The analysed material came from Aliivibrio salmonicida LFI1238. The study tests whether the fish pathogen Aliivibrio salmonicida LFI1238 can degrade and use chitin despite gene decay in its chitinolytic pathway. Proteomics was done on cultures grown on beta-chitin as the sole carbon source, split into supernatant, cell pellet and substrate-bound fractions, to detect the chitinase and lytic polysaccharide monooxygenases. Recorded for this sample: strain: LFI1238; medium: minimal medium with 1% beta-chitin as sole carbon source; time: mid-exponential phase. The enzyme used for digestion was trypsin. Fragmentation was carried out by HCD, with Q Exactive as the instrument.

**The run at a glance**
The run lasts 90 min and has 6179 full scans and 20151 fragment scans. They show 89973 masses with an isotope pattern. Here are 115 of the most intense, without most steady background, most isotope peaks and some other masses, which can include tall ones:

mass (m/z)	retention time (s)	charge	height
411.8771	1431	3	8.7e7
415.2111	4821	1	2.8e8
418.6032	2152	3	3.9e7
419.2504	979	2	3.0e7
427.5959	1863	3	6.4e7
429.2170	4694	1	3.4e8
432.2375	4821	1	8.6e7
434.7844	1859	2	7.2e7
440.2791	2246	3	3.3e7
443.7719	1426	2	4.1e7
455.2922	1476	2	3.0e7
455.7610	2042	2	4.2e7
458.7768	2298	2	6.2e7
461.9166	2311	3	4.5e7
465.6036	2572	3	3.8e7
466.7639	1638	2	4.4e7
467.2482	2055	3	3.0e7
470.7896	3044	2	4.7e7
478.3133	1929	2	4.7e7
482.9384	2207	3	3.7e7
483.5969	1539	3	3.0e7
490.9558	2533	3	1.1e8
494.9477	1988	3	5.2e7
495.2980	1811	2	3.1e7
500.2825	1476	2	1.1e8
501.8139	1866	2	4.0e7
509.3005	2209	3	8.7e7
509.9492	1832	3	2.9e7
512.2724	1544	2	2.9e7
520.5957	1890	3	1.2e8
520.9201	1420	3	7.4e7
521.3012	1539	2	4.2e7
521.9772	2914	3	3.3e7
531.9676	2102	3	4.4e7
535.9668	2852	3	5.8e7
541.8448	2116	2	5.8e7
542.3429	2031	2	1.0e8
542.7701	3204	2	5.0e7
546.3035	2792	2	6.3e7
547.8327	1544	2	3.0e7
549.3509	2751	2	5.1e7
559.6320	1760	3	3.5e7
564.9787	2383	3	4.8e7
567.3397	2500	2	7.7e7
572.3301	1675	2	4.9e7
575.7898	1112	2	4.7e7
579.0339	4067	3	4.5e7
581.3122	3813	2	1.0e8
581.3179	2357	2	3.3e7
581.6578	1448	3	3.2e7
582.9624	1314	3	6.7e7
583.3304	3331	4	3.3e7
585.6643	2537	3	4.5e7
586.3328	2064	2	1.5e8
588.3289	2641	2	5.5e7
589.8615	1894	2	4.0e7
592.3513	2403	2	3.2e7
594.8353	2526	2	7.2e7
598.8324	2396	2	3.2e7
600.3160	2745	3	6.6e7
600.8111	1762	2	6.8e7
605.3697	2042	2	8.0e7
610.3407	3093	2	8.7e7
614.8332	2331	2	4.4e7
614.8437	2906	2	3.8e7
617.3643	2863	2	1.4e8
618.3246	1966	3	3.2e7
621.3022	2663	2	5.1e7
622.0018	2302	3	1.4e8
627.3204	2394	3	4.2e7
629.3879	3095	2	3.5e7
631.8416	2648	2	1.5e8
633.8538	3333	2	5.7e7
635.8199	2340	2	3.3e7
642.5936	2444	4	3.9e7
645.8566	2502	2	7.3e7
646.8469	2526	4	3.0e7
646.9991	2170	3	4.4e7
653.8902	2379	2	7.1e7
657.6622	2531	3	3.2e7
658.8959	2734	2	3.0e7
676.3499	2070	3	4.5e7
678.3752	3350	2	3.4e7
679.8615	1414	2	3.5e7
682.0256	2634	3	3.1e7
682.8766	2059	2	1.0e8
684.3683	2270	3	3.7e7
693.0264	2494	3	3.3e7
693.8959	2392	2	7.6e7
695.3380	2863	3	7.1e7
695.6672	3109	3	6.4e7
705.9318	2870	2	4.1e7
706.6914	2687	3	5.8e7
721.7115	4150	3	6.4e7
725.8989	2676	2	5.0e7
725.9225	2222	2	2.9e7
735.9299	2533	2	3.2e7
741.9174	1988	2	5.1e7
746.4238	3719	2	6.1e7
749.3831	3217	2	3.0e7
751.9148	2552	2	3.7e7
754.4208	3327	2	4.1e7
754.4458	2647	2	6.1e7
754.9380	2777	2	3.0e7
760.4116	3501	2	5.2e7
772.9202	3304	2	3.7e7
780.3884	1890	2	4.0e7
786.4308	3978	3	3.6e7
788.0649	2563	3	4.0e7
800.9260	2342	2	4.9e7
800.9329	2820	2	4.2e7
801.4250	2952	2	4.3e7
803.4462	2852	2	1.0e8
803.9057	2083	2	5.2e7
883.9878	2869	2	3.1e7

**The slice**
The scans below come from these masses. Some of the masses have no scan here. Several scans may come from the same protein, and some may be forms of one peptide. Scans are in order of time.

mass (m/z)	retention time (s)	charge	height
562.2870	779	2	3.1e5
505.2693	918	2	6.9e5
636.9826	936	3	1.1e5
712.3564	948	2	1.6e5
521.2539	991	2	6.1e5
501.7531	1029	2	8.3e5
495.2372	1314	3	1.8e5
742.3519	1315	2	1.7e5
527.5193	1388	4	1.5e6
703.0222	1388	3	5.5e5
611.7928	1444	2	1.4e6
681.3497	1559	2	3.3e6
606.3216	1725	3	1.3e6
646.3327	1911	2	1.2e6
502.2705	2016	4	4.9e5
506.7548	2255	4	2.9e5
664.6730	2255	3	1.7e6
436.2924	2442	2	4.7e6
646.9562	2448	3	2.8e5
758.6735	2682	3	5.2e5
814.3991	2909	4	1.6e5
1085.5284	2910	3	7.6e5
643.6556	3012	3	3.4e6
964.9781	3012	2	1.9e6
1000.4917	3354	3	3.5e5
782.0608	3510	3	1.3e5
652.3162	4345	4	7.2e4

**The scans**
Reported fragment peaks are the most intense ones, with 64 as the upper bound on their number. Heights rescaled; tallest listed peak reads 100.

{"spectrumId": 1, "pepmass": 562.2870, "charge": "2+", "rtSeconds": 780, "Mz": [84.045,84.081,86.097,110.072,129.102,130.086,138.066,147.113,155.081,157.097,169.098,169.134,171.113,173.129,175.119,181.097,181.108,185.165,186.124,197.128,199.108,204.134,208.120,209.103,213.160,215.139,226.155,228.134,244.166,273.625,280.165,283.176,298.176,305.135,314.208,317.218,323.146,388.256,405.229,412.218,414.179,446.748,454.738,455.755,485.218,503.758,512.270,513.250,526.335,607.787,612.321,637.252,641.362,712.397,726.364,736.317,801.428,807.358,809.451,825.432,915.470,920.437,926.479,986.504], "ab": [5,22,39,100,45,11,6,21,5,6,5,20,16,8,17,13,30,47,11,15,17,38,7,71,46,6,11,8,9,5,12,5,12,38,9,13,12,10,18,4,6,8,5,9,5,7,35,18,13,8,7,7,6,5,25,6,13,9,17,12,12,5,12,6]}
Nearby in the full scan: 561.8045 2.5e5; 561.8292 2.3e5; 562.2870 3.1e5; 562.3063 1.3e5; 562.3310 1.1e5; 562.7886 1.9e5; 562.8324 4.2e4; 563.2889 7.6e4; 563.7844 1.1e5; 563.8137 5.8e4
Interpreted peaks: 147.113 [y1 +K], 204.134 [y2 +G], 317.218 [y3 +L], 388.256 [y4 +A], 244.166 [y5 2+ +V], 801.428 [y8 +PC[+57.0215]G], 915.470 [y9 +N], 986.504 [y10 +A], 209.103 [b2 +HA], 323.146 [b3 +N], 637.252 [b6 +PC[+57.0215]G], 736.317 [b7 +V], 807.358 [b8 +A], 920.437 [b9 +L], 129.102 [y1-H2O], 130.086 [y1-NH3], 186.124 [y2-H2O], 305.135 [b3-H2O], 181.108 [a2], 157.097 [internal GV], 171.113 [internal VA], 228.134 [internal GVA], 414.179 [internal PC[+57.0215]GV], 485.218 [internal PC[+57.0215]GVA], 84.081 [K-NH3 immonium], 86.097 [L/I immonium], 110.072 [H immonium]
Proposed peptides: {"HANPC[+57.0215]GVALGK": "firm"}
Source protein: Bifunctional purine biosynthesis protein PurH (purH, B6ENA8)
Apparently also in the isolation window: VLTPADGPKPK [z=2] - 213.160 [b2], 314.208 [b3], 526.335 [y5], 641.362 [y6], 712.397 [y7], 809.451 [y8]

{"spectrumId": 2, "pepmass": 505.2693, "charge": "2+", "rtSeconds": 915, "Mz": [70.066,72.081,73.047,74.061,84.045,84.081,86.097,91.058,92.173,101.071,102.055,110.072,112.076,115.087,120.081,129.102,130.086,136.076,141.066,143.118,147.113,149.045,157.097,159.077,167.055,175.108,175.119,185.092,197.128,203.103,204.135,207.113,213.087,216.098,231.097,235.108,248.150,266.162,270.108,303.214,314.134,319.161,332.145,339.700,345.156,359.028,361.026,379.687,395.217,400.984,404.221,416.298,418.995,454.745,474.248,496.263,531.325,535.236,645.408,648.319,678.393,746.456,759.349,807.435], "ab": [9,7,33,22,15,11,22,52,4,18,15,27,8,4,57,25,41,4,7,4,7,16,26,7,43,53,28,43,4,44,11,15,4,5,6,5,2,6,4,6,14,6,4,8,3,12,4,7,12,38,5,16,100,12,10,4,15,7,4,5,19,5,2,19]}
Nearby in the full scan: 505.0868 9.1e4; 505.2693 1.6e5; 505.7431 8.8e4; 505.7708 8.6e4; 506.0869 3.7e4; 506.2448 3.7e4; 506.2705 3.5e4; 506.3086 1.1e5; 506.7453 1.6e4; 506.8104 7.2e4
Interpreted peaks: 175.119 [y1 +R], 303.214 [y2 +K], 416.298 [y3 +I], 531.325 [y4 +D], 678.393 [y5 +F], 339.700 [y5 2+], 807.435 [y6 +E], 404.221 [y6 2+], 454.745 [y7 2+ +T], 203.103 [b2 +TT], 332.145 [b3 +E], 395.217 [y6-H2O 2+], 185.092 [b2-H2O], 314.134 [b3-H2O], 74.061 [a1], 175.108 [a2], 496.263 [prec-H2O 2+], 84.045 [E-H2O immonium], 84.081 [K-NH3 immonium], 86.097 [L/I immonium], 102.055 [E immonium], 120.081 [F immonium]
Proposed peptides: {"TTEFDIKR": "firm"}
Source protein: Bifunctional purine biosynthesis protein PurH (purH, B6ENA8)

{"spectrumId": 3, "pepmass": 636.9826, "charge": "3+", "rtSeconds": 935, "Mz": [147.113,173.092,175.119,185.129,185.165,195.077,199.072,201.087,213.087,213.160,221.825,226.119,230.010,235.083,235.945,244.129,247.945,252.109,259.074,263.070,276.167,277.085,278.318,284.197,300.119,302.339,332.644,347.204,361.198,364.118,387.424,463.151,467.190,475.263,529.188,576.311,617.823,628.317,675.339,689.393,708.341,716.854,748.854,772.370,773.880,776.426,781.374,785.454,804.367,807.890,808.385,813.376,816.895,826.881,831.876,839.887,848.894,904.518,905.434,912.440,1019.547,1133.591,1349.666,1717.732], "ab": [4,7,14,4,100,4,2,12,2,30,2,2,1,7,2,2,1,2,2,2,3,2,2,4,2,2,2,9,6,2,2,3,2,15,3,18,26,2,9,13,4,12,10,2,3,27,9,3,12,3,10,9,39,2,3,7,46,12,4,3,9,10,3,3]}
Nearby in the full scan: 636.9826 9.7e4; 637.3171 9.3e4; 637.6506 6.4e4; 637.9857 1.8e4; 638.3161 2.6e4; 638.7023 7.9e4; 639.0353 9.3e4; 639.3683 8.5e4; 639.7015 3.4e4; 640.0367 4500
Interpreted peaks: 175.119 [y1 +R], 276.167 [y2 +T], 347.204 [y3 +A], 475.263 [y4 +Q], 576.311 [y5 +T], 689.393 [y6 +L], 776.426 [y7 +S], 904.518 [y8 +K], 1019.547 [y9 +D], 1133.591 [y10 +N], 617.823 [y11 2+ +T], 1349.666 [y12 +D], 675.339 [y12 2+], 748.854 [y13 2+ +M[+15.9949]], 813.376 [y14 2+ +E], 848.894 [y15 2+ +A], 905.434 [y16 2+ +I], 213.160 [b2 +VI], 284.197 [b3 +A], 716.854 [y13-CH4SO 2+], 781.374 [y14-CH4SO 2+], 804.367 [y14-H2O 2+], 816.895 [y15-CH4SO 2+], 839.887 [y15-H2O 2+], 808.385 [b15-H2O 2+], 185.165 [a2], 173.092 [internal AT], 185.129 [internal IA], 201.087 [internal AE], 244.129 [internal DK], 259.074 [internal EM[+15.9949]-H2O], 263.070 [internal M[+15.9949]D], 277.085 [internal EM[+15.9949]], 364.118 [internal M[+15.9949]DT], 463.151 [internal AEM[+15.9949]D]
Proposed peptides: {"VIAEM[+15.9949]DTNDKSLTQATR": "firm"}
Source protein: Bifunctional purine biosynthesis protein PurH (purH, B6ENA8)

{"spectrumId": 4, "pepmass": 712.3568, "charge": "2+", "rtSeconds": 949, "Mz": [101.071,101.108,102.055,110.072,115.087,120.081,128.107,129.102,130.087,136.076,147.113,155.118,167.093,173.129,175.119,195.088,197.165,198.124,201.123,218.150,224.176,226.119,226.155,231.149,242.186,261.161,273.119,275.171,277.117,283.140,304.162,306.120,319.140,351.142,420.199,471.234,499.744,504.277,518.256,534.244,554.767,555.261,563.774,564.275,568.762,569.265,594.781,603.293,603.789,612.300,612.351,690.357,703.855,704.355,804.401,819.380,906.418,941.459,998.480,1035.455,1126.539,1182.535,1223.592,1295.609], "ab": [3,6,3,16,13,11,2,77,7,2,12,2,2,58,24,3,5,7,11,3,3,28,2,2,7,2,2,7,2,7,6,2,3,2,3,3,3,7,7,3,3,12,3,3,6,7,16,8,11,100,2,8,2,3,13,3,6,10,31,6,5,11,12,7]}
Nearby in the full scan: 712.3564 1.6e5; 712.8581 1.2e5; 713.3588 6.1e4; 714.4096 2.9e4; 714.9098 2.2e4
Interpreted peaks: 147.113 [y1 +K], 218.150 [y2 +A], 275.171 [y3 +G], 518.256 [y5 +NE], 704.355 [y7 +SV], 819.380 [y8 +D], 906.418 [y9 +S], 1035.455 [y10 +E], 1182.535 [y11 +F], 1295.609 [y12 +L], 242.186 [b2 +KL], 603.789 [b11 2+], 129.102 [y1-H2O], 130.087 [y1-NH3], 201.123 [y2-NH3], 224.176 [b2-H2O], 594.781 [b11-H2O 2+], 101.108 [a1], 102.055 [E immonium], 120.081 [F immonium]
Proposed peptides: {"KLFESDSVNEGAK": "firm"}
Source protein: Short chain dehydrogenase (VSAL_p840_70, B6ET41)
Apparently also in the isolation window: TVPQGHNWTVER [z=2] - 175.119 [y1], 304.162 [y2], 504.277 [y4], 690.357 [y5], 804.401 [y6], 941.459 [y7], 998.480 [y8], 1126.539 [y9], 1223.592 [y10]

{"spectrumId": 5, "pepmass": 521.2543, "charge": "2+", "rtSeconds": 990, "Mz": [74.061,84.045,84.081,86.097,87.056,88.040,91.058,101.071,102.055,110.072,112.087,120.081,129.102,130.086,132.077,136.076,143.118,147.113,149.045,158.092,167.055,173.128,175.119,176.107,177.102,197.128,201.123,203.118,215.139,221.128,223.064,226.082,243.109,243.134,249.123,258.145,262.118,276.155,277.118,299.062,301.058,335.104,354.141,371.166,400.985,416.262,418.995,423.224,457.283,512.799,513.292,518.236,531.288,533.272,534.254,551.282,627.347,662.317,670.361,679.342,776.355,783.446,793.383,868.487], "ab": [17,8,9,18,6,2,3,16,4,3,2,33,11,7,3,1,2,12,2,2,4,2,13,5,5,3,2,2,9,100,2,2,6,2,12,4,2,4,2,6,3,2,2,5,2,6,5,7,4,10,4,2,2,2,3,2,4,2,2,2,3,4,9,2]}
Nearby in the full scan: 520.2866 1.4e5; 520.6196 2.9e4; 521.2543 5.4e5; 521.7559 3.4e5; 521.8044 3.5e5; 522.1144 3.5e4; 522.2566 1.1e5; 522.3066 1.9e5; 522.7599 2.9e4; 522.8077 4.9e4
Interpreted peaks: 147.113 [y1 +K], 276.155 [y2 +E], 423.224 [y3 +F], 551.282 [y4 +Q], 679.342 [y5 +Q], 793.383 [y6 +N], 249.123 [b2 +TF], 129.102 [y1-H2O], 130.086 [y1-NH3], 258.145 [y2-H2O], 533.272 [y4-H2O], 534.254 [y4-NH3], 662.317 [y5-NH3], 776.355 [y6-NH3], 74.061 [a1], 221.128 [a2], 243.109 [internal NQ], 262.118 [internal FN], 277.118 [internal FE], 371.166 [internal NQQ], 518.236 [internal FNQQ], 84.045 [E-H2O immonium], 84.081 [K-NH3 immonium], 87.056 [N immonium], 101.071 [Q immonium], 102.055 [E immonium], 120.081 [F immonium]
Proposed peptides: {"TFNQQFEK": "firm"}
Source protein: Bifunctional purine biosynthesis protein PurH (purH, B6ENA8)
Apparently also in the isolation window: EILRDQLR [z=2] - 175.119 [y1], 243.134 [b2], 416.262 [y3], 531.288 [y4], 627.347 [b5], 868.487 [b7]

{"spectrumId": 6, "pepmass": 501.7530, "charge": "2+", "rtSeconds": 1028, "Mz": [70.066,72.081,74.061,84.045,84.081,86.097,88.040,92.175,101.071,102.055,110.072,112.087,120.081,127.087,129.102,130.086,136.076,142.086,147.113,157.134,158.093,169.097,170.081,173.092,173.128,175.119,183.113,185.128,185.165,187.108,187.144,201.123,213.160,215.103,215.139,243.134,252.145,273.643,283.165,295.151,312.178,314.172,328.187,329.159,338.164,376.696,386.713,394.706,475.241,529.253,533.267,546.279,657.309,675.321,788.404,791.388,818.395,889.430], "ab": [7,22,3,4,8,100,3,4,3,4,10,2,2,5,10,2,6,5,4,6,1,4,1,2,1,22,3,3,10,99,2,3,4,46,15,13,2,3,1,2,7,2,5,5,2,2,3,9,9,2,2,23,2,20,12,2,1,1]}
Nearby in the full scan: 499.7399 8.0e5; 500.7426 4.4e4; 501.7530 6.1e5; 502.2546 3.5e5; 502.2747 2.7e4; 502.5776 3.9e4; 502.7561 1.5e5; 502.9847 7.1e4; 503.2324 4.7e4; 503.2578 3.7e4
Interpreted peaks: 175.119 [y1 +R], 312.178 [y2 +H], 475.241 [y3 +Y], 546.279 [y4 +A], 273.643 [y4 2+], 675.321 [y5 +E], 338.164 [y5 2+], 788.404 [y6 +L], 394.706 [y6 2+], 215.103 [b2 +DV], 328.187 [b3 +L], 158.093 [y1-NH3], 295.151 [y2-NH3], 529.253 [y4-NH3], 657.309 [y5-H2O], 329.159 [y5-H2O 2+], 88.040 [a1], 187.108 [a2], 185.165 [internal VL-CO], 213.160 [internal VL], 215.139 [internal LE-CO], 243.134 [internal LE], 314.172 [internal LEA], 72.081 [V immonium], 84.045 [E-H2O immonium], 86.097 [L/I immonium], 102.055 [E immonium], 110.072 [H immonium], 112.087 [R-NH3 immonium], 136.076 [Y immonium]
Proposed peptides: {"DVLEAYHR": "firm"}
Source protein: Bifunctional purine biosynthesis protein PurH (purH, B6ENA8)

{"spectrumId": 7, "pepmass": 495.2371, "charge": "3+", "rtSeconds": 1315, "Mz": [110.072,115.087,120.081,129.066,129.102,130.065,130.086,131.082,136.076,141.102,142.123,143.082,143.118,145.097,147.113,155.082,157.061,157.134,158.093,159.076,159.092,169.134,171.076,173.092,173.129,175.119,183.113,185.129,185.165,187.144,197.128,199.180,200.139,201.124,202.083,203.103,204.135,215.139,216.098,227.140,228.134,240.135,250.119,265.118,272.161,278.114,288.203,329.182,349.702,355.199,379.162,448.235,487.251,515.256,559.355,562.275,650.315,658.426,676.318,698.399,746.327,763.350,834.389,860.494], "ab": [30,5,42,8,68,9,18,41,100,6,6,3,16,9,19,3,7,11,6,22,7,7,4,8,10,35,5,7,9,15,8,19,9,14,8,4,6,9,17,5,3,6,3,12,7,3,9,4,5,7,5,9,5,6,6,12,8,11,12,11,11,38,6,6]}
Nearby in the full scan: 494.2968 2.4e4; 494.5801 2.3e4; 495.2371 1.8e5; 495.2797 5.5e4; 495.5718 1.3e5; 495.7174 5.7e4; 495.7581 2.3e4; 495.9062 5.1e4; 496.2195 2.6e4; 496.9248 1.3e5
Interpreted peaks: 175.119 [y1 +R], 288.203 [y2 +L], 448.235 [y3 +C[+57.0215]], 562.275 [y4 +N], 676.318 [y5 +N], 763.350 [y6 +S], 834.389 [y7 +A], 159.076 [b2 +SA], 272.161 [b3 +L], 487.251 [b5 +TN], 650.315 [b6 +Y], 158.093 [y1-NH3], 746.327 [y6-NH3], 355.199 [b4-H2O], 131.082 [a2], 329.182 [internal LTN], 379.162 [internal TNY], 136.076 [Y immonium]
Proposed peptides: {"SALTNYASNNC[+57.0215]LR": "firm"}
Source protein: Short chain dehydrogenase (VSAL_p840_70, B6ET41)

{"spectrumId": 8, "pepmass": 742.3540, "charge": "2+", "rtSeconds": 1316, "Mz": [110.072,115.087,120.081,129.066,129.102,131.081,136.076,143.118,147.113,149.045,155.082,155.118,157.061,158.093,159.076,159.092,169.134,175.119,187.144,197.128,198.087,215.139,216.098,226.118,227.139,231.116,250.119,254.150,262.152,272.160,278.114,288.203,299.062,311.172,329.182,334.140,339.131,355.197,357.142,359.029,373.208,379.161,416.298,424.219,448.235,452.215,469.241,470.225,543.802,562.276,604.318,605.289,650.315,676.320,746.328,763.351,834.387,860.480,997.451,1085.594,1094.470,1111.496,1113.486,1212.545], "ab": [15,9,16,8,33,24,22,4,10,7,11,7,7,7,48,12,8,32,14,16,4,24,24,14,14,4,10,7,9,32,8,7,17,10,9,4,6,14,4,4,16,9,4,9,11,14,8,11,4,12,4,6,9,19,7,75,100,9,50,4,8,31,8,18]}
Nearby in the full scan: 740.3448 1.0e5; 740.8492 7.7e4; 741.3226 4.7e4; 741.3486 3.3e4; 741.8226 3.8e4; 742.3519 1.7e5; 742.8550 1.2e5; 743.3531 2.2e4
The same neutral mass as scan 7, in a different charge state and at about the same time. Recurring here: scan 7's b6, y1, y2, y3, y4, y5, y6 and y7.
Interpreted peaks: 175.119 [y1 +R], 288.203 [y2 +L], 448.235 [y3 +C[+57.0215]], 562.276 [y4 +N], 676.320 [y5 +N], 763.351 [y6 +S], 834.387 [y7 +A], 997.451 [y8 +Y], 1111.496 [y9 +N], 1212.545 [y10 +T], 159.076 [b2 +SA], 272.160 [b3 +L], 373.208 [b4 +T], 650.315 [b6 +NY], 158.093 [y1-NH3], 746.328 [y6-NH3], 1094.470 [y9-NH3], 254.150 [b3-H2O], 355.197 [b4-H2O], 469.241 [b5-H2O], 470.225 [b5-NH3], 131.081 [a2], 187.144 [internal LT-CO], 197.128 [internal LT-H2O], 198.087 [internal TN-H2O], 215.139 [internal LT], 216.098 [internal TN], 250.119 [internal NY-CO], 278.114 [internal NY], 311.172 [internal LTN-H2O], 329.182 [internal LTN], 379.161 [internal TNY], 136.076 [Y immonium]
Proposed peptides: {"SALTNYASNNC[+57.0215]LR": "firm"}
Source protein: Short chain dehydrogenase (VSAL_p840_70, B6ET41)

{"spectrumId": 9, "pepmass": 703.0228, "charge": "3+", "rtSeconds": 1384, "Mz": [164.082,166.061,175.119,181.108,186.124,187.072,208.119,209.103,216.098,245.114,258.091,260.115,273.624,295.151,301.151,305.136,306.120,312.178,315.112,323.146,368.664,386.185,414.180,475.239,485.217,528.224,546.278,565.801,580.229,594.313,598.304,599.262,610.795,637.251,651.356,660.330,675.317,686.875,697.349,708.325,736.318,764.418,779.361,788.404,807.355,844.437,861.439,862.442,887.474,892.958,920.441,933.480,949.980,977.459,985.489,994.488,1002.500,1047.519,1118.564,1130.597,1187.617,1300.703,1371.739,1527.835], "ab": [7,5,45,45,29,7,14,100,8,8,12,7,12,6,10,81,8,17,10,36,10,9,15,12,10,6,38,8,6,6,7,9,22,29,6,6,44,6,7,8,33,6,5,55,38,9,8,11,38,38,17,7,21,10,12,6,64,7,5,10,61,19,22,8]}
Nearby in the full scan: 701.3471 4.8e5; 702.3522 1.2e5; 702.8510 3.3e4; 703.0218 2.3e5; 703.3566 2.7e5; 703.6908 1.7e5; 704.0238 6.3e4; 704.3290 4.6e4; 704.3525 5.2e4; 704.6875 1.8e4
Against scan 1, this peptide measures about 983.49 Da heavier. Shared peaks include that scan's b2, b3, b6, b7, b8 and b9. Moved by the same mass: scan 1's y1 to 1130.597 (y9 here), y2 to 1187.617 (y10 here), y3 to 1300.703 (y11 here), y4 to 1371.739 (y12 here).
Interpreted peaks: 175.119 [y1 +R], 312.178 [y2 +H], 475.239 [y3 +Y], 546.278 [y4 +A], 675.317 [y5 +E], 788.404 [y6 +L], 887.474 [y7 +V], 1002.500 [y8 +D], 1130.597 [y9 +K], 565.801 [y9 2+], 1187.617 [y10 +G], 594.313 [y10 2+], 1300.703 [y11 +L], 1371.739 [y12 +A], 1527.835 [y14 +GV], 764.418 [y14 2+], 844.437 [y15 2+ +C[+57.0215]], 892.958 [y16 2+ +P], 949.980 [y17 2+ +N], 209.103 [b2 +HA], 323.146 [b3 +N], 580.229 [b5 +PC[+57.0215]], 637.251 [b6 +G], 736.318 [b7 +V], 368.664 [b7 2+], 807.355 [b8 +A], 920.441 [b9 +L], 977.459 [b10 +G], 610.795 [b12 2+ +KD], 660.330 [b13 2+ +V], 305.136 [b3-H2O], 306.120 [b3-NH3], 181.108 [a2], 295.151 [a3], 708.325 [a7], 779.361 [a8], 697.349 [prec-NH3 3+], 186.124 [internal GK], 258.091 [internal PC[+57.0215]], 301.151 [internal GKD], 315.112 [internal PC[+57.0215]G], 414.180 [internal PC[+57.0215]GV], 485.217 [internal PC[+57.0215]GVA], 598.304 [internal PC[+57.0215]GVAL]
Proposed peptides: {"HANPC[+57.0215]GVALGKDVLEAYHR": "firm"}
Source protein: Bifunctional purine biosynthesis protein PurH (purH, B6ENA8)

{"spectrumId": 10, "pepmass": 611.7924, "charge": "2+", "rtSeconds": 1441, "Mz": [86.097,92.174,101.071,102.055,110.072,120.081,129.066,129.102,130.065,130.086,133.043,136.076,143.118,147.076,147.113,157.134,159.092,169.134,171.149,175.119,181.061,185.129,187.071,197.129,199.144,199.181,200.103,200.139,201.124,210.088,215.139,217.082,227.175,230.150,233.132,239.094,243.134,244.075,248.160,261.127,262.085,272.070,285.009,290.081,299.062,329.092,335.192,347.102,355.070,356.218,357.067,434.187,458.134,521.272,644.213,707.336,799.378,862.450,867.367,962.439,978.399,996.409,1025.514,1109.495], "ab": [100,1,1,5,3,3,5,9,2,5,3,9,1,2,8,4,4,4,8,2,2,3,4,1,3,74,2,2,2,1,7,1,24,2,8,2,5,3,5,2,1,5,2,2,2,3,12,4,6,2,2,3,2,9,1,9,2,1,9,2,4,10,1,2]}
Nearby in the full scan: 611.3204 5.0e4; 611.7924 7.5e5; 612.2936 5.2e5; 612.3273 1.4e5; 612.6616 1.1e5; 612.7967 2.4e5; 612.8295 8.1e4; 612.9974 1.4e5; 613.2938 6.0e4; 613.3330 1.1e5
Interpreted peaks: 147.113 [y1 +K], 248.160 [y2 +T], 335.192 [y3 +S], 521.272 [y4 +W], 707.336 [y6 +GE], 867.367 [y7 +C[+57.0215]], 434.187 [y7 2+], 996.409 [y8 +E], 1109.495 [y9 +L], 227.175 [b2 +LL], 356.218 [b3 +E], 129.102 [y1-H2O], 130.086 [y1-NH3], 230.150 [y2-H2O], 978.399 [y8-H2O], 199.181 [a2], 187.071 [internal GE], 215.139 [internal LE-CO], 243.134 [internal LE], 262.085 [internal EC[+57.0215]-CO], 272.070 [internal EC[+57.0215]-H2O], 290.081 [internal EC[+57.0215]], 329.092 [internal EC[+57.0215]G-H2O], 347.102 [internal EC[+57.0215]G], 86.097 [L/I immonium], 102.055 [E immonium], 133.043 [C(cam) immonium], 159.092 [W immonium]
Proposed peptides: {"LLEC[+57.0215]GEWSTK": "firm"}
Source protein: Bifunctional purine biosynthesis protein PurH (purH, B6ENA8)

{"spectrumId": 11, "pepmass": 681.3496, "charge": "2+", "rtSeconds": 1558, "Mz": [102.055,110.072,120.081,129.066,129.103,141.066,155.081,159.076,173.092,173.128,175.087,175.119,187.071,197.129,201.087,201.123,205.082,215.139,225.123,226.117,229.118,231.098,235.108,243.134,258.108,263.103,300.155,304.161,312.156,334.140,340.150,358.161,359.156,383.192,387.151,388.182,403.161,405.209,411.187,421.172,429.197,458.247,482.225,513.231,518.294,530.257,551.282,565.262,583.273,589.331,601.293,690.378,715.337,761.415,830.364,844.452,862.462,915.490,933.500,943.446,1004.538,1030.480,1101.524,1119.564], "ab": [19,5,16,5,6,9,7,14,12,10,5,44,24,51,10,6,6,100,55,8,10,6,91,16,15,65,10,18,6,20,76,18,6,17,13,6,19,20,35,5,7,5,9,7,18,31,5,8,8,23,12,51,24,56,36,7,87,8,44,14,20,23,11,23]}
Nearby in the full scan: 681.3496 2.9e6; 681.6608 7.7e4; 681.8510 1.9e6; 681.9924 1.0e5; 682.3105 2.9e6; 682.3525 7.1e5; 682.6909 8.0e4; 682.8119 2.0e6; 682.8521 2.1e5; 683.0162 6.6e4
Interpreted peaks: 175.119 [y1 +R], 304.161 [y2 +E], 405.209 [y3 +T], 518.294 [y4 +I], 589.331 [y5 +A], 690.378 [y6 +T], 761.415 [y7 +A], 862.462 [y8 +T], 933.500 [y9 +A], 1004.538 [y10 +A], 1119.564 [y11 +D], 243.134 [b2 +EL], 358.161 [b3 +D], 429.197 [b4 +A], 388.182 [y3-NH3], 844.452 [y8-H2O], 915.490 [y9-H2O], 458.247 [y9-H2O 2+], 551.282 [y11-H2O 2+], 225.123 [b2-H2O], 340.150 [b3-H2O], 411.187 [b4-H2O], 482.225 [b5-H2O], 583.273 [b6-H2O], 102.055 [a1], 215.139 [a2], 155.081 [internal AT-H2O], 159.076 [internal DA-CO], 173.092 [internal AT], 187.071 [internal DA], 201.123 [internal LD-CO], 229.118 [internal LD], 231.098 [internal TE], 258.108 [internal DAA], 300.155 [internal LDA], 359.156 [internal DAAT]
Proposed peptides: {"ELDAATATAITER": "firm"}
Source protein: Bifunctional purine biosynthesis protein PurH (purH, B6ENA8)
Apparently also in the isolation window: DFASIDNAPEER [z=2] - 263.103 [b2], 334.140 [b3], 421.172 [b4], 530.257 [y4], 601.293 [y5], 715.337 [y6], 830.364 [y7], 943.446 [y8], 1030.480 [y9], 1101.524 [y10]

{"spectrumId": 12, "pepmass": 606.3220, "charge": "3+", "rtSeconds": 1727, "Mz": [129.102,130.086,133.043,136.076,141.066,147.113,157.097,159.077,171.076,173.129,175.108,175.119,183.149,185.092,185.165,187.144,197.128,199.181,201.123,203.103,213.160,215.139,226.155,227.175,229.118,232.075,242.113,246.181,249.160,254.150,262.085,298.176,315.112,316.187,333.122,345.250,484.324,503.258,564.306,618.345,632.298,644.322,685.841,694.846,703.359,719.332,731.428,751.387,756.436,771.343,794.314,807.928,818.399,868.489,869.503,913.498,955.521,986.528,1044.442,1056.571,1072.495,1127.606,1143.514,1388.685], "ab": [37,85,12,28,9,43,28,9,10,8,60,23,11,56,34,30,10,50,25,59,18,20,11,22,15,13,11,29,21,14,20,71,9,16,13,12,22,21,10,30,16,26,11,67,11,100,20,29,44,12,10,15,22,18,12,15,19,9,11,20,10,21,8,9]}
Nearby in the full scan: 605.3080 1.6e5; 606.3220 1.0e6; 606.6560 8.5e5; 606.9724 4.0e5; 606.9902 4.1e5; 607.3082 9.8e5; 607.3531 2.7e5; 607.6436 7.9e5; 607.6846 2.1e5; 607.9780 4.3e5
Interpreted peaks: 147.113 [y1 +K], 246.181 [y2 +V], 345.250 [y3 +V], 173.129 [y3 2+], 618.345 [y6 +GSE], 731.428 [y7 +L], 868.489 [y8 +H], 955.521 [y9 +S], 1056.571 [y10 +T], 1127.606 [y11 +A], 564.306 [y11 2+], 644.322 [y12 2+ +C[+57.0215]], 1388.685 [y13 +T], 694.846 [y13 2+], 751.387 [y14 2+ +I], 807.928 [y15 2+ +L], 203.103 [b2 +TT], 316.187 [b3 +L], 129.102 [y1-H2O], 130.086 [y1-NH3], 685.841 [y13-H2O 2+], 185.092 [b2-H2O], 298.176 [b3-H2O], 175.108 [a2], 187.144 [internal TL-CO], 197.128 [internal TL-H2O], 199.181 [internal LI-CO], 201.123 [internal EV-CO], 215.139 [internal TL], 227.175 [internal LI], 229.118 [internal EV], 232.075 [internal C[+57.0215]A], 262.085 [internal TC[+57.0215]], 315.112 [internal TC[+57.0215]A-H2O], 333.122 [internal TC[+57.0215]A], 133.043 [C(cam) immonium]
Proposed peptides: {"TTLITC[+57.0215]ATSHLGSEVVK": "firm"}
Source protein: Short chain dehydrogenase (VSAL_p840_70, B6ET41)
Apparently also in the isolation window: VLC[+57.0215]ATALGNTVSEAQER [z=3] - 175.119 [y1], 213.160 [b2], 503.258 [y4], 632.298 [y5], 719.332 [y6], 818.399 [y7]

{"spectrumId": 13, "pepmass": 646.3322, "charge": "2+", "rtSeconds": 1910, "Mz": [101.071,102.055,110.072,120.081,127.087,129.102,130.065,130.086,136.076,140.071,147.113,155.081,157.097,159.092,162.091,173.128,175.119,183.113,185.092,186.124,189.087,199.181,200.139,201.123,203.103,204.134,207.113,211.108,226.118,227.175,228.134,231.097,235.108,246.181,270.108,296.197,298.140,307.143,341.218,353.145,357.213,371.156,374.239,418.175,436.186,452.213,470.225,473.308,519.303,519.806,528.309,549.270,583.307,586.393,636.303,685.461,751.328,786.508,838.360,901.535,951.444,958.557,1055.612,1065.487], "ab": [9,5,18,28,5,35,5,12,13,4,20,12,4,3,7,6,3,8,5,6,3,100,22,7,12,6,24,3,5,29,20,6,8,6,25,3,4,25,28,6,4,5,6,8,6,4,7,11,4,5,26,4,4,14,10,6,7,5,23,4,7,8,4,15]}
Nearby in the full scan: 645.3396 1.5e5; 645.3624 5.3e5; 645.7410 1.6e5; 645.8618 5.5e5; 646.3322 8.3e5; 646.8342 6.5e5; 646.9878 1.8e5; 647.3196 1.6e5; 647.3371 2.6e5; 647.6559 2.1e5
Interpreted peaks: 147.113 [y1 +K], 307.143 [y2 +C[+57.0215]], 436.186 [y3 +E], 549.270 [y4 +L], 636.303 [y5 +S], 751.328 [y6 +D], 838.360 [y7 +S], 951.444 [y8 +L], 1065.487 [y9 +N], 227.175 [b2 +LI], 341.218 [b3 +N], 129.102 [y1-H2O], 130.086 [y1-NH3], 418.175 [y3-H2O], 199.181 [a2], 102.055 [E immonium]
Proposed peptides: {"LINLSDSLEC[+57.0215]K": "firm"}
Source protein: Short chain dehydrogenase (VSAL_p840_70, B6ET41)
Apparently also in the isolation window: FSPGDTVIVQVK [z=2] - 235.108 [b2], 246.181 [y2], 374.239 [y3], 473.308 [y4], 586.393 [y5], 685.461 [y6], 786.508 [y7], 901.535 [y8], 958.557 [y9], 1055.612 [y10]

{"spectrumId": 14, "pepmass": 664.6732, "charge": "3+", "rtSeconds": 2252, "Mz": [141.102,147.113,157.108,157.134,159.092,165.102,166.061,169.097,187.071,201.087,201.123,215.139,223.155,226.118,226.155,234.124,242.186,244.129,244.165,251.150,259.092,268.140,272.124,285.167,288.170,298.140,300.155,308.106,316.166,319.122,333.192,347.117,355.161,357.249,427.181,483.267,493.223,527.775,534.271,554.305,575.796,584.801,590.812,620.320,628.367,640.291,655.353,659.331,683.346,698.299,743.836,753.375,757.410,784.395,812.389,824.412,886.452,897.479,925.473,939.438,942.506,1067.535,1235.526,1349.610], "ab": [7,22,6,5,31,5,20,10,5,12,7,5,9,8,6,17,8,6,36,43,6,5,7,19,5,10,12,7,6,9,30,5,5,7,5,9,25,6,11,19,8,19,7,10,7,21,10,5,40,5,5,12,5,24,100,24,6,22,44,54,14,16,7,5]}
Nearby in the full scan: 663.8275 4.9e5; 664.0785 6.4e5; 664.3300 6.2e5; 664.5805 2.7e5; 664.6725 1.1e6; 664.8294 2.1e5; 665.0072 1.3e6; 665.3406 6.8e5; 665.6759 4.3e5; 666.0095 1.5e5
Interpreted peaks: 147.113 [y1 +K], 333.192 [y2 +W], 493.223 [y3 +C[+57.0215]], 640.291 [y4 +F], 753.375 [y5 +L], 824.412 [y6 +A], 939.438 [y7 +D], 1067.535 [y8 +K], 534.271 [y8 2+], 590.812 [y9 2+ +L], 285.167 [b2 +RQ], 483.267 [b4 +PT], 554.305 [b5 +A], 683.346 [b6 +E], 812.389 [b7 +E], 925.473 [b8 +L], 584.801 [b10 2+ +KD], 620.320 [b11 2+ +A], 316.166 [y2-NH3], 268.140 [b2-NH3], 575.796 [b10-H2O 2+], 655.353 [a6], 784.395 [a7], 897.479 [a8], 187.071 [internal DA], 201.087 [internal AE], 226.118 [internal QP], 242.186 [internal LK], 244.129 [internal KD], 259.092 [internal EE], 300.155 [internal DAL], 308.106 [internal FC[+57.0215]], 319.122 [internal C[+57.0215]W-CO], 347.117 [internal C[+57.0215]W], 159.092 [W immonium]
Proposed peptides: {"RQPTAEELKDALFC[+57.0215]WK": "firm"}
Source protein: Bifunctional purine biosynthesis protein PurH (purH, B6ENA8)

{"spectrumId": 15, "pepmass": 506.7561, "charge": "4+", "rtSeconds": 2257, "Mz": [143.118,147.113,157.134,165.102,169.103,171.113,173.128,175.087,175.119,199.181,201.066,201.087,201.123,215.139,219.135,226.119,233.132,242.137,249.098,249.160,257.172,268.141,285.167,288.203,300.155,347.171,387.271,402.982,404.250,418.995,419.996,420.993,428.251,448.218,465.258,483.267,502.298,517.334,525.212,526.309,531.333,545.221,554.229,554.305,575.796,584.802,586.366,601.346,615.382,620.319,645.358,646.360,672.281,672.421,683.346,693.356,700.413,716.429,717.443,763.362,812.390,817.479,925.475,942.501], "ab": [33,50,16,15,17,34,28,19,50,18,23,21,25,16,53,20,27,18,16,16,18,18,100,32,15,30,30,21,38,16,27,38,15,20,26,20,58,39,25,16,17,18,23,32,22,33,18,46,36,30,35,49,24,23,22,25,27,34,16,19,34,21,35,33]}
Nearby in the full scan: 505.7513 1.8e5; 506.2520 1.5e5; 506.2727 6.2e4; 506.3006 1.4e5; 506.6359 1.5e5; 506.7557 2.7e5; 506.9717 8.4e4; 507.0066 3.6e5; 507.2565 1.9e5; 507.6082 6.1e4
Relative to scan 14, the neutral mass is about 32.00 Da heavier. Shared peaks include that scan's b4, b5, b6, b7, b8, b10 2+, b11 2+ and y1. Shifted by that mass: that scan's y3 to 525.212, y4 to 672.281.
Interpreted peaks: 147.113 [y1 +K], 525.212 [y3 +C[+57.0215]W[+31.9898]], 672.281 [y4 +F], 285.167 [b2 +RQ], 483.267 [b4 +PT], 242.137 [b4 2+], 554.305 [b5 +A], 683.346 [b6 +E], 812.390 [b7 +E], 925.475 [b8 +L], 584.802 [b10 2+ +KD], 620.319 [b11 2+ +A], 347.171 [y2-H2O], 268.141 [b2-NH3], 465.258 [b4-H2O], 233.132 [b4-H2O 2+], 575.796 [b10-H2O 2+], 257.172 [a2], 526.309 [a5], 300.155 [internal DAL], 428.251 [internal LKDA]
Proposed peptides: {"RQPTAEELKDALFC[+57.0215]W[+31.9898]K": "good"}
Source protein: Bifunctional purine biosynthesis protein PurH (purH, B6ENA8)

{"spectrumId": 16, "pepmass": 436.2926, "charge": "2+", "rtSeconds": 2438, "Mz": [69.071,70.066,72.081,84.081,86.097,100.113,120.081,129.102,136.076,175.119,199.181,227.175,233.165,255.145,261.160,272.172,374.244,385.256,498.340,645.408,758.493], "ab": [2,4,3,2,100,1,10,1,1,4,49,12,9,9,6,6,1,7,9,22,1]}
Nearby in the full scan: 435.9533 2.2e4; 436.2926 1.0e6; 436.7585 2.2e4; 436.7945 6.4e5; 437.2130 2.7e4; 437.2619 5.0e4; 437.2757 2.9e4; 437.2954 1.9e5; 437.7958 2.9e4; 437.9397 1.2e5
Interpreted peaks: 175.119 [y1 +R], 272.172 [y2 +P], 385.256 [y3 +I], 498.340 [y4 +I], 645.408 [y5 +F], 758.493 [y6 +I], 227.175 [b2 +II], 374.244 [b3 +F], 255.145 [y2-NH3], 199.181 [a2], 233.165 [internal IF-CO], 261.160 [internal IF], 70.066 [P immonium], 86.097 [L/I immonium], 120.081 [F immonium]
Proposed peptides: {"IIFIIPR": "firm"}
Source protein: Short chain dehydrogenase (VSAL_p840_70, B6ET41)

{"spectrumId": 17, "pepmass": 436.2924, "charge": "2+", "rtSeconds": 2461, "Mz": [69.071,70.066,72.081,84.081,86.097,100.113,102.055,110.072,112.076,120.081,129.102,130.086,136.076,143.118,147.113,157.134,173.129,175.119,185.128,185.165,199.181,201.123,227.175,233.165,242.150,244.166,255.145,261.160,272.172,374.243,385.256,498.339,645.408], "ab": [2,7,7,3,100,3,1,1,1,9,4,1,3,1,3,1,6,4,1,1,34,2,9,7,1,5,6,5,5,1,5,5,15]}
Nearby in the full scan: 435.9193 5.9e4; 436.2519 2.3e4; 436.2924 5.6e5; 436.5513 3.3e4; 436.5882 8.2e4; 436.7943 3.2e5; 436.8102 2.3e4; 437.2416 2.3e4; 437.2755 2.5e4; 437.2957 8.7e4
Same precursor as scan 16 and at about the same time. The peaks in common include scan 16's b2, b3, y1, y2, y3, y4 and y5.
Interpreted peaks: 175.119 [y1 +R], 272.172 [y2 +P], 385.256 [y3 +I], 498.339 [y4 +I], 645.408 [y5 +F], 227.175 [b2 +II], 374.243 [b3 +F], 255.145 [y2-NH3], 199.181 [a2], 233.165 [internal IF-CO], 261.160 [internal IF], 70.066 [P immonium], 86.097 [L/I immonium], 120.081 [F immonium]
Proposed peptides: {"IIFIIPR": "firm"}
Source protein: Short chain dehydrogenase (VSAL_p840_70, B6ET41)

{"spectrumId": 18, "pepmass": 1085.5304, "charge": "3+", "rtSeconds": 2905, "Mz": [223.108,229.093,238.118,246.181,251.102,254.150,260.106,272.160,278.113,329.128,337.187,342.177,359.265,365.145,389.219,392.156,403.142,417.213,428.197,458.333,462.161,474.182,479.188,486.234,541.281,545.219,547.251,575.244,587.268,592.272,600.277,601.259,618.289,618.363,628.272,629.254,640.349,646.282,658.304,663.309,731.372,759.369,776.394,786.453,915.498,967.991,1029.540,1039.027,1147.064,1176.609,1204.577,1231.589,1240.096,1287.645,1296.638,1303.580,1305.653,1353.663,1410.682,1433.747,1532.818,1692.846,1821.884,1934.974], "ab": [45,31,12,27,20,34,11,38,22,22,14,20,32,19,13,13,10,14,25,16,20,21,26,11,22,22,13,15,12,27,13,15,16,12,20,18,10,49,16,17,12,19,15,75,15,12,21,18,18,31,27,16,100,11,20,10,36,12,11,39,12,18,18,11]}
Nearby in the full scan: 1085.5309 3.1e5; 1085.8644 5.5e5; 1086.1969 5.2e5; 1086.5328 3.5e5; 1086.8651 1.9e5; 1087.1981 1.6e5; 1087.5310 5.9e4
Interpreted peaks: 246.181 [y2 +VK], 359.265 [y3 +I], 458.333 [y4 +V], 618.363 [y5 +C[+57.0215]], 786.453 [y7 +PA], 915.498 [y8 +E], 1029.540 [y9 +N], 1176.609 [y10 +F], 1305.653 [y11 +E], 1433.747 [y12 +K], 1532.818 [y13 +V], 1692.846 [y14 +C[+57.0215]], 1821.884 [y15 +E], 1934.974 [y16 +L], 967.991 [y16 2+], 1039.027 [y18 2+ +AA], 1147.064 [y20 2+ +TD], 1204.577 [y21 2+ +D], 1240.096 [y22 2+ +A], 1296.638 [y23 2+ +I], 1353.663 [y24 2+ +N], 1410.682 [y25 2+ +N], 272.160 [b3 +ALS], 663.309 [b6 +YNN], 776.394 [b7 +I], 1287.645 [y11-H2O], 1231.589 [y22-NH3 2+], 254.150 [b3-H2O], 417.213 [b4-H2O], 646.282 [b6-NH3], 759.369 [b7-NH3], 1303.580 [b13-NH3], 223.108 [internal SY-CO], 229.093 [internal NN], 251.102 [internal SY], 260.106 [internal C[+57.0215]V], 278.113 [internal YN], 329.128 [internal PAC[+57.0215]], 342.177 [internal NNI], 365.145 [internal SYN], 392.156 [internal YNN], 428.197 [internal PAC[+57.0215]V], 479.188 [internal SYNN], 541.281 [internal PAC[+57.0215]VI], 640.349 [internal PAC[+57.0215]VIV]
Proposed peptides: {"ALSYNNIADTDAALEC[+57.0215]VKEFNEPAC[+57.0215]VIVK": "firm"}
Source protein: Bifunctional purine biosynthesis protein PurH (purH, B6ENA8)

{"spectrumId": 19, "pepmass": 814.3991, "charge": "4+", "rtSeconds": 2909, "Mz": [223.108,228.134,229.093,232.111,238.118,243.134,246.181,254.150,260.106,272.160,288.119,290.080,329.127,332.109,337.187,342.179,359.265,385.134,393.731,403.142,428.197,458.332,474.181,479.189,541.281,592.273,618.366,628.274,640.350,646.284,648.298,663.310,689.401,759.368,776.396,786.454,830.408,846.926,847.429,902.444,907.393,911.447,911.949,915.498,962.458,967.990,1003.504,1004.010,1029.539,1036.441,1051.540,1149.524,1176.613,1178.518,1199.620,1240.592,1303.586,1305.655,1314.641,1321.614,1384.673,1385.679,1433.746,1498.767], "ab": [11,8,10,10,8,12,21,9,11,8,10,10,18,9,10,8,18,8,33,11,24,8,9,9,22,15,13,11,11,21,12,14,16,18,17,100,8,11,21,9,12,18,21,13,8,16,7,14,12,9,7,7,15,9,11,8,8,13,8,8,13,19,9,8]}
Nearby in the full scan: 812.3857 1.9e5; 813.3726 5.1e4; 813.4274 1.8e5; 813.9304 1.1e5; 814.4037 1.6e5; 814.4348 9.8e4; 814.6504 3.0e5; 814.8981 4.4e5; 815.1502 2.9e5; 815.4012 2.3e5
Same neutral mass as scan 18, at another charge and at about the same time. Shared peaks include scan 18's y5, y7, y8, y9, y10, y11, y12 and y16 2+.
Interpreted peaks: 246.181 [y2 +VK], 359.265 [y3 +I], 458.332 [y4 +V], 618.366 [y5 +C[+57.0215]], 689.401 [y6 +A], 786.454 [y7 +P], 393.731 [y7 2+], 915.498 [y8 +E], 1029.539 [y9 +N], 1176.613 [y10 +F], 1305.655 [y11 +E], 1433.746 [y12 +K], 846.926 [y14 2+ +C[+57.0215]V], 911.447 [y15 2+ +E], 967.990 [y16 2+ +L], 1003.504 [y17 2+ +A], 272.160 [b3 +ALS], 663.310 [b6 +YNN], 776.396 [b7 +I], 847.429 [b8 +A], 962.458 [b9 +D], 902.444 [y15-H2O 2+], 254.150 [b3-H2O], 646.284 [b6-NH3], 759.368 [b7-NH3], 830.408 [b8-NH3], 1303.586 [b13-NH3], 228.134 [internal NI], 229.093 [internal NN], 232.111 [internal C[+57.0215]V-CO], 243.134 [internal LE], 260.106 [internal C[+57.0215]V], 288.119 [internal ADT], 290.080 [internal EC[+57.0215]], 329.127 [internal PAC[+57.0215]], 332.109 [internal DTD], 342.179 [internal NNI], 428.197 [internal PAC[+57.0215]V], 479.189 [internal SYNN], 541.281 [internal PAC[+57.0215]VI], 640.350 [internal PAC[+57.0215]VIV], 911.949 [y15 2+ M+1], 1004.010 [y17 2+ M+1]
Proposed peptides: {"ALSYNNIADTDAALEC[+57.0215]VKEFNEPAC[+57.0215]VIVK": "firm"}
Source protein: Bifunctional purine biosynthesis protein PurH (purH, B6ENA8)

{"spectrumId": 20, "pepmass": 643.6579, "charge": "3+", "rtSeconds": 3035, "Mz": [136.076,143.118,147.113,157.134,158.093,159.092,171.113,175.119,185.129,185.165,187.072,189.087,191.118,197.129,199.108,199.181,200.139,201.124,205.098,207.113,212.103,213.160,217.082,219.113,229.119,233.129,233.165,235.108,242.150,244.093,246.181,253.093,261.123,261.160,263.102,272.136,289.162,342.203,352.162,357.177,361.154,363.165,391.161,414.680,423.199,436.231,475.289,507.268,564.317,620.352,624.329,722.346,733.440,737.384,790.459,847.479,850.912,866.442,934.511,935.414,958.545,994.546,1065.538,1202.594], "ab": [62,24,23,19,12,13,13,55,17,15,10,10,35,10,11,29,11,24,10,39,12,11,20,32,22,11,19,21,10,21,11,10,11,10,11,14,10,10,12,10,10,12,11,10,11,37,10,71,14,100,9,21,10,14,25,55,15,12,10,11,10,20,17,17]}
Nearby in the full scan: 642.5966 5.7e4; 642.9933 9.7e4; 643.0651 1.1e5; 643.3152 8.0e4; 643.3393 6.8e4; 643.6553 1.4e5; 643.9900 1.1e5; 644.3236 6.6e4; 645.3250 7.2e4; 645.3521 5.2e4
Interpreted peaks: 175.119 [y1 +R], 289.162 [y2 +N], 436.231 [y3 +F], 507.268 [y4 +A], 620.352 [y5 +I], 733.440 [y6 +I], 790.459 [y7 +G], 847.479 [y8 +G], 994.546 [y9 +F], 235.108 [b2 +AY], 363.165 [b3 +Q], 935.414 [b9], 158.093 [y1-NH3], 272.136 [y2-NH3], 207.113 [a2], 143.118 [internal GI-CO], 157.134 [internal IA-CO], 171.113 [internal GI], 185.129 [internal IA], 189.087 [internal TS], 191.118 [internal AF-CO], 199.108 [internal PT], 205.098 [internal FG], 217.082 [internal TD], 219.113 [internal AF], 357.177 [internal PTSA], 136.076 [Y immonium]
Proposed peptides: {"AYQTDPTSAFGGIIAFNR": "firm"}
Source protein: Bifunctional purine biosynthesis protein PurH (purH, B6ENA8)

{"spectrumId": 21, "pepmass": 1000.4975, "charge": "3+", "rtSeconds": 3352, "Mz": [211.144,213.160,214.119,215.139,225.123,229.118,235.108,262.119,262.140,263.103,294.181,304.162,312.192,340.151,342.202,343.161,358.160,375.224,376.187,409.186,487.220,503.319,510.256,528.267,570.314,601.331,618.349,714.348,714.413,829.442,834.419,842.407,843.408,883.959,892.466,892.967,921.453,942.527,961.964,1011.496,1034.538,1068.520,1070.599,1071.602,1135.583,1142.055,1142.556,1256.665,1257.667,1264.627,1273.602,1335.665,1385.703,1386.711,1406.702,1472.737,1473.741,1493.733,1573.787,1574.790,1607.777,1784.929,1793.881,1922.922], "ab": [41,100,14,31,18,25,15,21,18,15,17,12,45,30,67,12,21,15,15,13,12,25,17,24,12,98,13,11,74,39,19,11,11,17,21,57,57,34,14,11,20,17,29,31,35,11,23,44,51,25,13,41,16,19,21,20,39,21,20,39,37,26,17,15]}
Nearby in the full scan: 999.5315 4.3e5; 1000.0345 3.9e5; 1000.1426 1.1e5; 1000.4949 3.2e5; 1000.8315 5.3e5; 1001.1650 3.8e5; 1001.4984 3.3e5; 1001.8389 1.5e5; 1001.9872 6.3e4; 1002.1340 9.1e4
Interpreted peaks: 262.140 [y2 +DK], 375.224 [y3 +I], 503.319 [y4 +K], 618.349 [y5 +D], 834.419 [y7 +SE], 921.453 [y8 +S], 1034.538 [y9 +I], 1135.583 [y10 +T], 1264.627 [y11 +E], 1335.665 [y12 +A], 1406.702 [y13 +A], 1493.733 [y14 +S], 1607.777 [y15 +N], 1793.881 [y17 +SV], 1922.922 [y18 +E], 961.964 [y18 2+], 1011.496 [y19 2+ +V], 1068.520 [y20 2+ +N], 1142.055 [y21 2+ +F], 213.160 [b2 +LV], 342.202 [b3 +E], 570.314 [b5 +LD], 214.119 [internal NV], 229.118 [internal VE], 235.108 [internal DF-CO], 262.119 [internal FN], 263.103 [internal DF], 340.151 [internal ELD-H2O], 343.161 [internal NVE], 358.160 [internal ELD], 376.187 [internal LDF], 409.186 [internal FFN], 1142.556 [y21 2+ M+1]
Proposed peptides: {"LVELDFFNVESVNSAAETISSEDKIDK": "firm"}
Source protein: Short chain dehydrogenase (VSAL_p840_70, B6ET41)
Apparently also in the isolation window: TIPLTSEWQLDLPSIER [z=2] - 215.139 [b2], 304.162 [y2], 312.192 [b3], 601.331 [y5], 714.413 [y6], 829.442 [y7], 942.527 [y8], 1256.665 [y10], 1385.703 [y11], 1472.737 [y12], 1573.787 [y13]

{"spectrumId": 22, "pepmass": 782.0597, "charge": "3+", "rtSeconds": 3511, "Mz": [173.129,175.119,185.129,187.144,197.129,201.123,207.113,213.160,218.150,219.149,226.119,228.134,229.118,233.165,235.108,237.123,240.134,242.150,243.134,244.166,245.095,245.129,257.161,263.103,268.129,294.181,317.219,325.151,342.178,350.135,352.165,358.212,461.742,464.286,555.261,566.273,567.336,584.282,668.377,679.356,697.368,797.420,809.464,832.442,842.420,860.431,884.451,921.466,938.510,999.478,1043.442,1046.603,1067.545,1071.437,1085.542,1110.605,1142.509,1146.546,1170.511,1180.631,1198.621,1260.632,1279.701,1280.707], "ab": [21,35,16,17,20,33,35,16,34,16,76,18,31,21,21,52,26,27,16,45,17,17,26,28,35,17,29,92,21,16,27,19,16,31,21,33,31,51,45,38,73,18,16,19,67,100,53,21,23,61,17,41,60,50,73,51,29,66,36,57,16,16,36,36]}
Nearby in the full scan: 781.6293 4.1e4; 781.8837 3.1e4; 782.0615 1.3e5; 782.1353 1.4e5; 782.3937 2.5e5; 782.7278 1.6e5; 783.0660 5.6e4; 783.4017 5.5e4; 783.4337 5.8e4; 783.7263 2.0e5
Interpreted peaks: 218.150 [y2 +AK], 317.219 [y3 +V], 464.286 [y4 +F], 668.377 [y6 +GF], 797.420 [y7 +E], 884.451 [y8 +S], 999.478 [y9 +D], 1146.546 [y10 +F], 584.282 [b5], 697.368 [b6 +I], 860.431 [b7 +Y], 1085.542 [b9 +PQ], 1198.621 [b10 +I], 201.123 [y2-NH3], 566.273 [b5-H2O], 679.356 [b6-H2O], 842.420 [b7-H2O], 226.119 [internal PQ], 235.108 [internal FD-CO], 242.150 [internal QI], 263.103 [internal FD], 350.135 [internal FDS], 352.165 [internal GFF]
Proposed peptides: {"EGFLHIYPQIFDSEGFFVAK": "firm"}
Source protein: Ribosomal RNA small subunit methyltransferase F (rsmF, B6ELC0)

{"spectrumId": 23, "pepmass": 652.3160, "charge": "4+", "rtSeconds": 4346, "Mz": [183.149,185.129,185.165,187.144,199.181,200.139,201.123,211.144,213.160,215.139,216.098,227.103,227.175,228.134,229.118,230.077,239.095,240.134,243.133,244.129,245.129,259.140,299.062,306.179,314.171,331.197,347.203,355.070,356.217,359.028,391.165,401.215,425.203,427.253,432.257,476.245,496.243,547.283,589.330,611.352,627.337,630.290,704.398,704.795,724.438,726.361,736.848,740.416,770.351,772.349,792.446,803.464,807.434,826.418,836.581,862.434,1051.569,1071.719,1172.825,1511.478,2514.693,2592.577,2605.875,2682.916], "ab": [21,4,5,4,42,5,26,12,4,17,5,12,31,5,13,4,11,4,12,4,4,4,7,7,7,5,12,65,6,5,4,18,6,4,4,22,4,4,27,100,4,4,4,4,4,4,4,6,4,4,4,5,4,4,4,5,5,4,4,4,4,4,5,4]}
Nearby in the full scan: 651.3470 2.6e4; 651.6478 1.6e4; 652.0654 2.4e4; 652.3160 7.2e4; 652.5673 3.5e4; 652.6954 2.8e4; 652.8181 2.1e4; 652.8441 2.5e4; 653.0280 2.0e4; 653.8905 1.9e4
Interpreted peaks: nothing assigned
Proposed peptides: unidentified

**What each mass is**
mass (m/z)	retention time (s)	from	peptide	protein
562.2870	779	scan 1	HANPC[+57.0215]GVALGK	purH
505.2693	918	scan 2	TTEFDIKR	purH
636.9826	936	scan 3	VIAEM[+15.9949]DTNDKSLTQATR	purH
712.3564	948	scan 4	KLFESDSVNEGAK	Short chain dehydrogenase (B6ET41)
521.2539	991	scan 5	TFNQQFEK	purH
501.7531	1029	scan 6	DVLEAYHR	purH
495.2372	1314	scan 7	SALTNYASNNC[+57.0215]LR	Short chain dehydrogenase (B6ET41)
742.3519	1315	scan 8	SALTNYASNNC[+57.0215]LR	Short chain dehydrogenase (B6ET41)
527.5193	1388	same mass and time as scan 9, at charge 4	HANPC[+57.0215]GVALGKDVLEAYHR	purH
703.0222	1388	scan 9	HANPC[+57.0215]GVALGKDVLEAYHR	purH
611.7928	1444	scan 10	LLEC[+57.0215]GEWSTK	purH
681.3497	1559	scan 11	ELDAATATAITER	purH
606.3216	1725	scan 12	TTLITC[+57.0215]ATSHLGSEVVK	Short chain dehydrogenase (B6ET41)
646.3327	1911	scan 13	LINLSDSLEC[+57.0215]K	Short chain dehydrogenase (B6ET41)
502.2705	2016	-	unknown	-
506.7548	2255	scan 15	RQPTAEELKDALFC[+57.0215]W[+31.9898]K	purH
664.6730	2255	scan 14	RQPTAEELKDALFC[+57.0215]WK	purH
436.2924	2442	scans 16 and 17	IIFIIPR	Short chain dehydrogenase (B6ET41)
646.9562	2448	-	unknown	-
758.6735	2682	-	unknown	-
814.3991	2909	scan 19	ALSYNNIADTDAALEC[+57.0215]VKEFNEPAC[+57.0215]VIVK	purH
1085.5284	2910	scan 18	ALSYNNIADTDAALEC[+57.0215]VKEFNEPAC[+57.0215]VIVK	purH
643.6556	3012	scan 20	AYQTDPTSAFGGIIAFNR	purH
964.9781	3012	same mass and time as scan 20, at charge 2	AYQTDPTSAFGGIIAFNR	purH
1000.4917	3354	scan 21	LVELDFFNVESVNSAAETISSEDKIDK	Short chain dehydrogenase (B6ET41)
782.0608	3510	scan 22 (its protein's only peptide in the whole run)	EGFLHIYPQIFDSEGFFVAK	rsmF (rests on one peptide)
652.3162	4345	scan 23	unknown	-

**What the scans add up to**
- Scans 1, 2, 3, 5, 6, 9, 10, 11, 14, 15, 18, 19 and 20: 11 peptides of Bifunctional purine biosynthesis protein PurH (purH, B6ENA8). These scans cover residues 156-172, 216-223, 260-338, 365-382 and 408-423 of its 530 residues.
- Scans 4, 7, 8, 12, 13, 16, 17 and 21: 6 peptides of Short chain dehydrogenase (VSAL_p840_70, B6ET41). These scans cover residues 3-19, 36-46, 49-82, 113-125 and 136-148 of its 249 residues.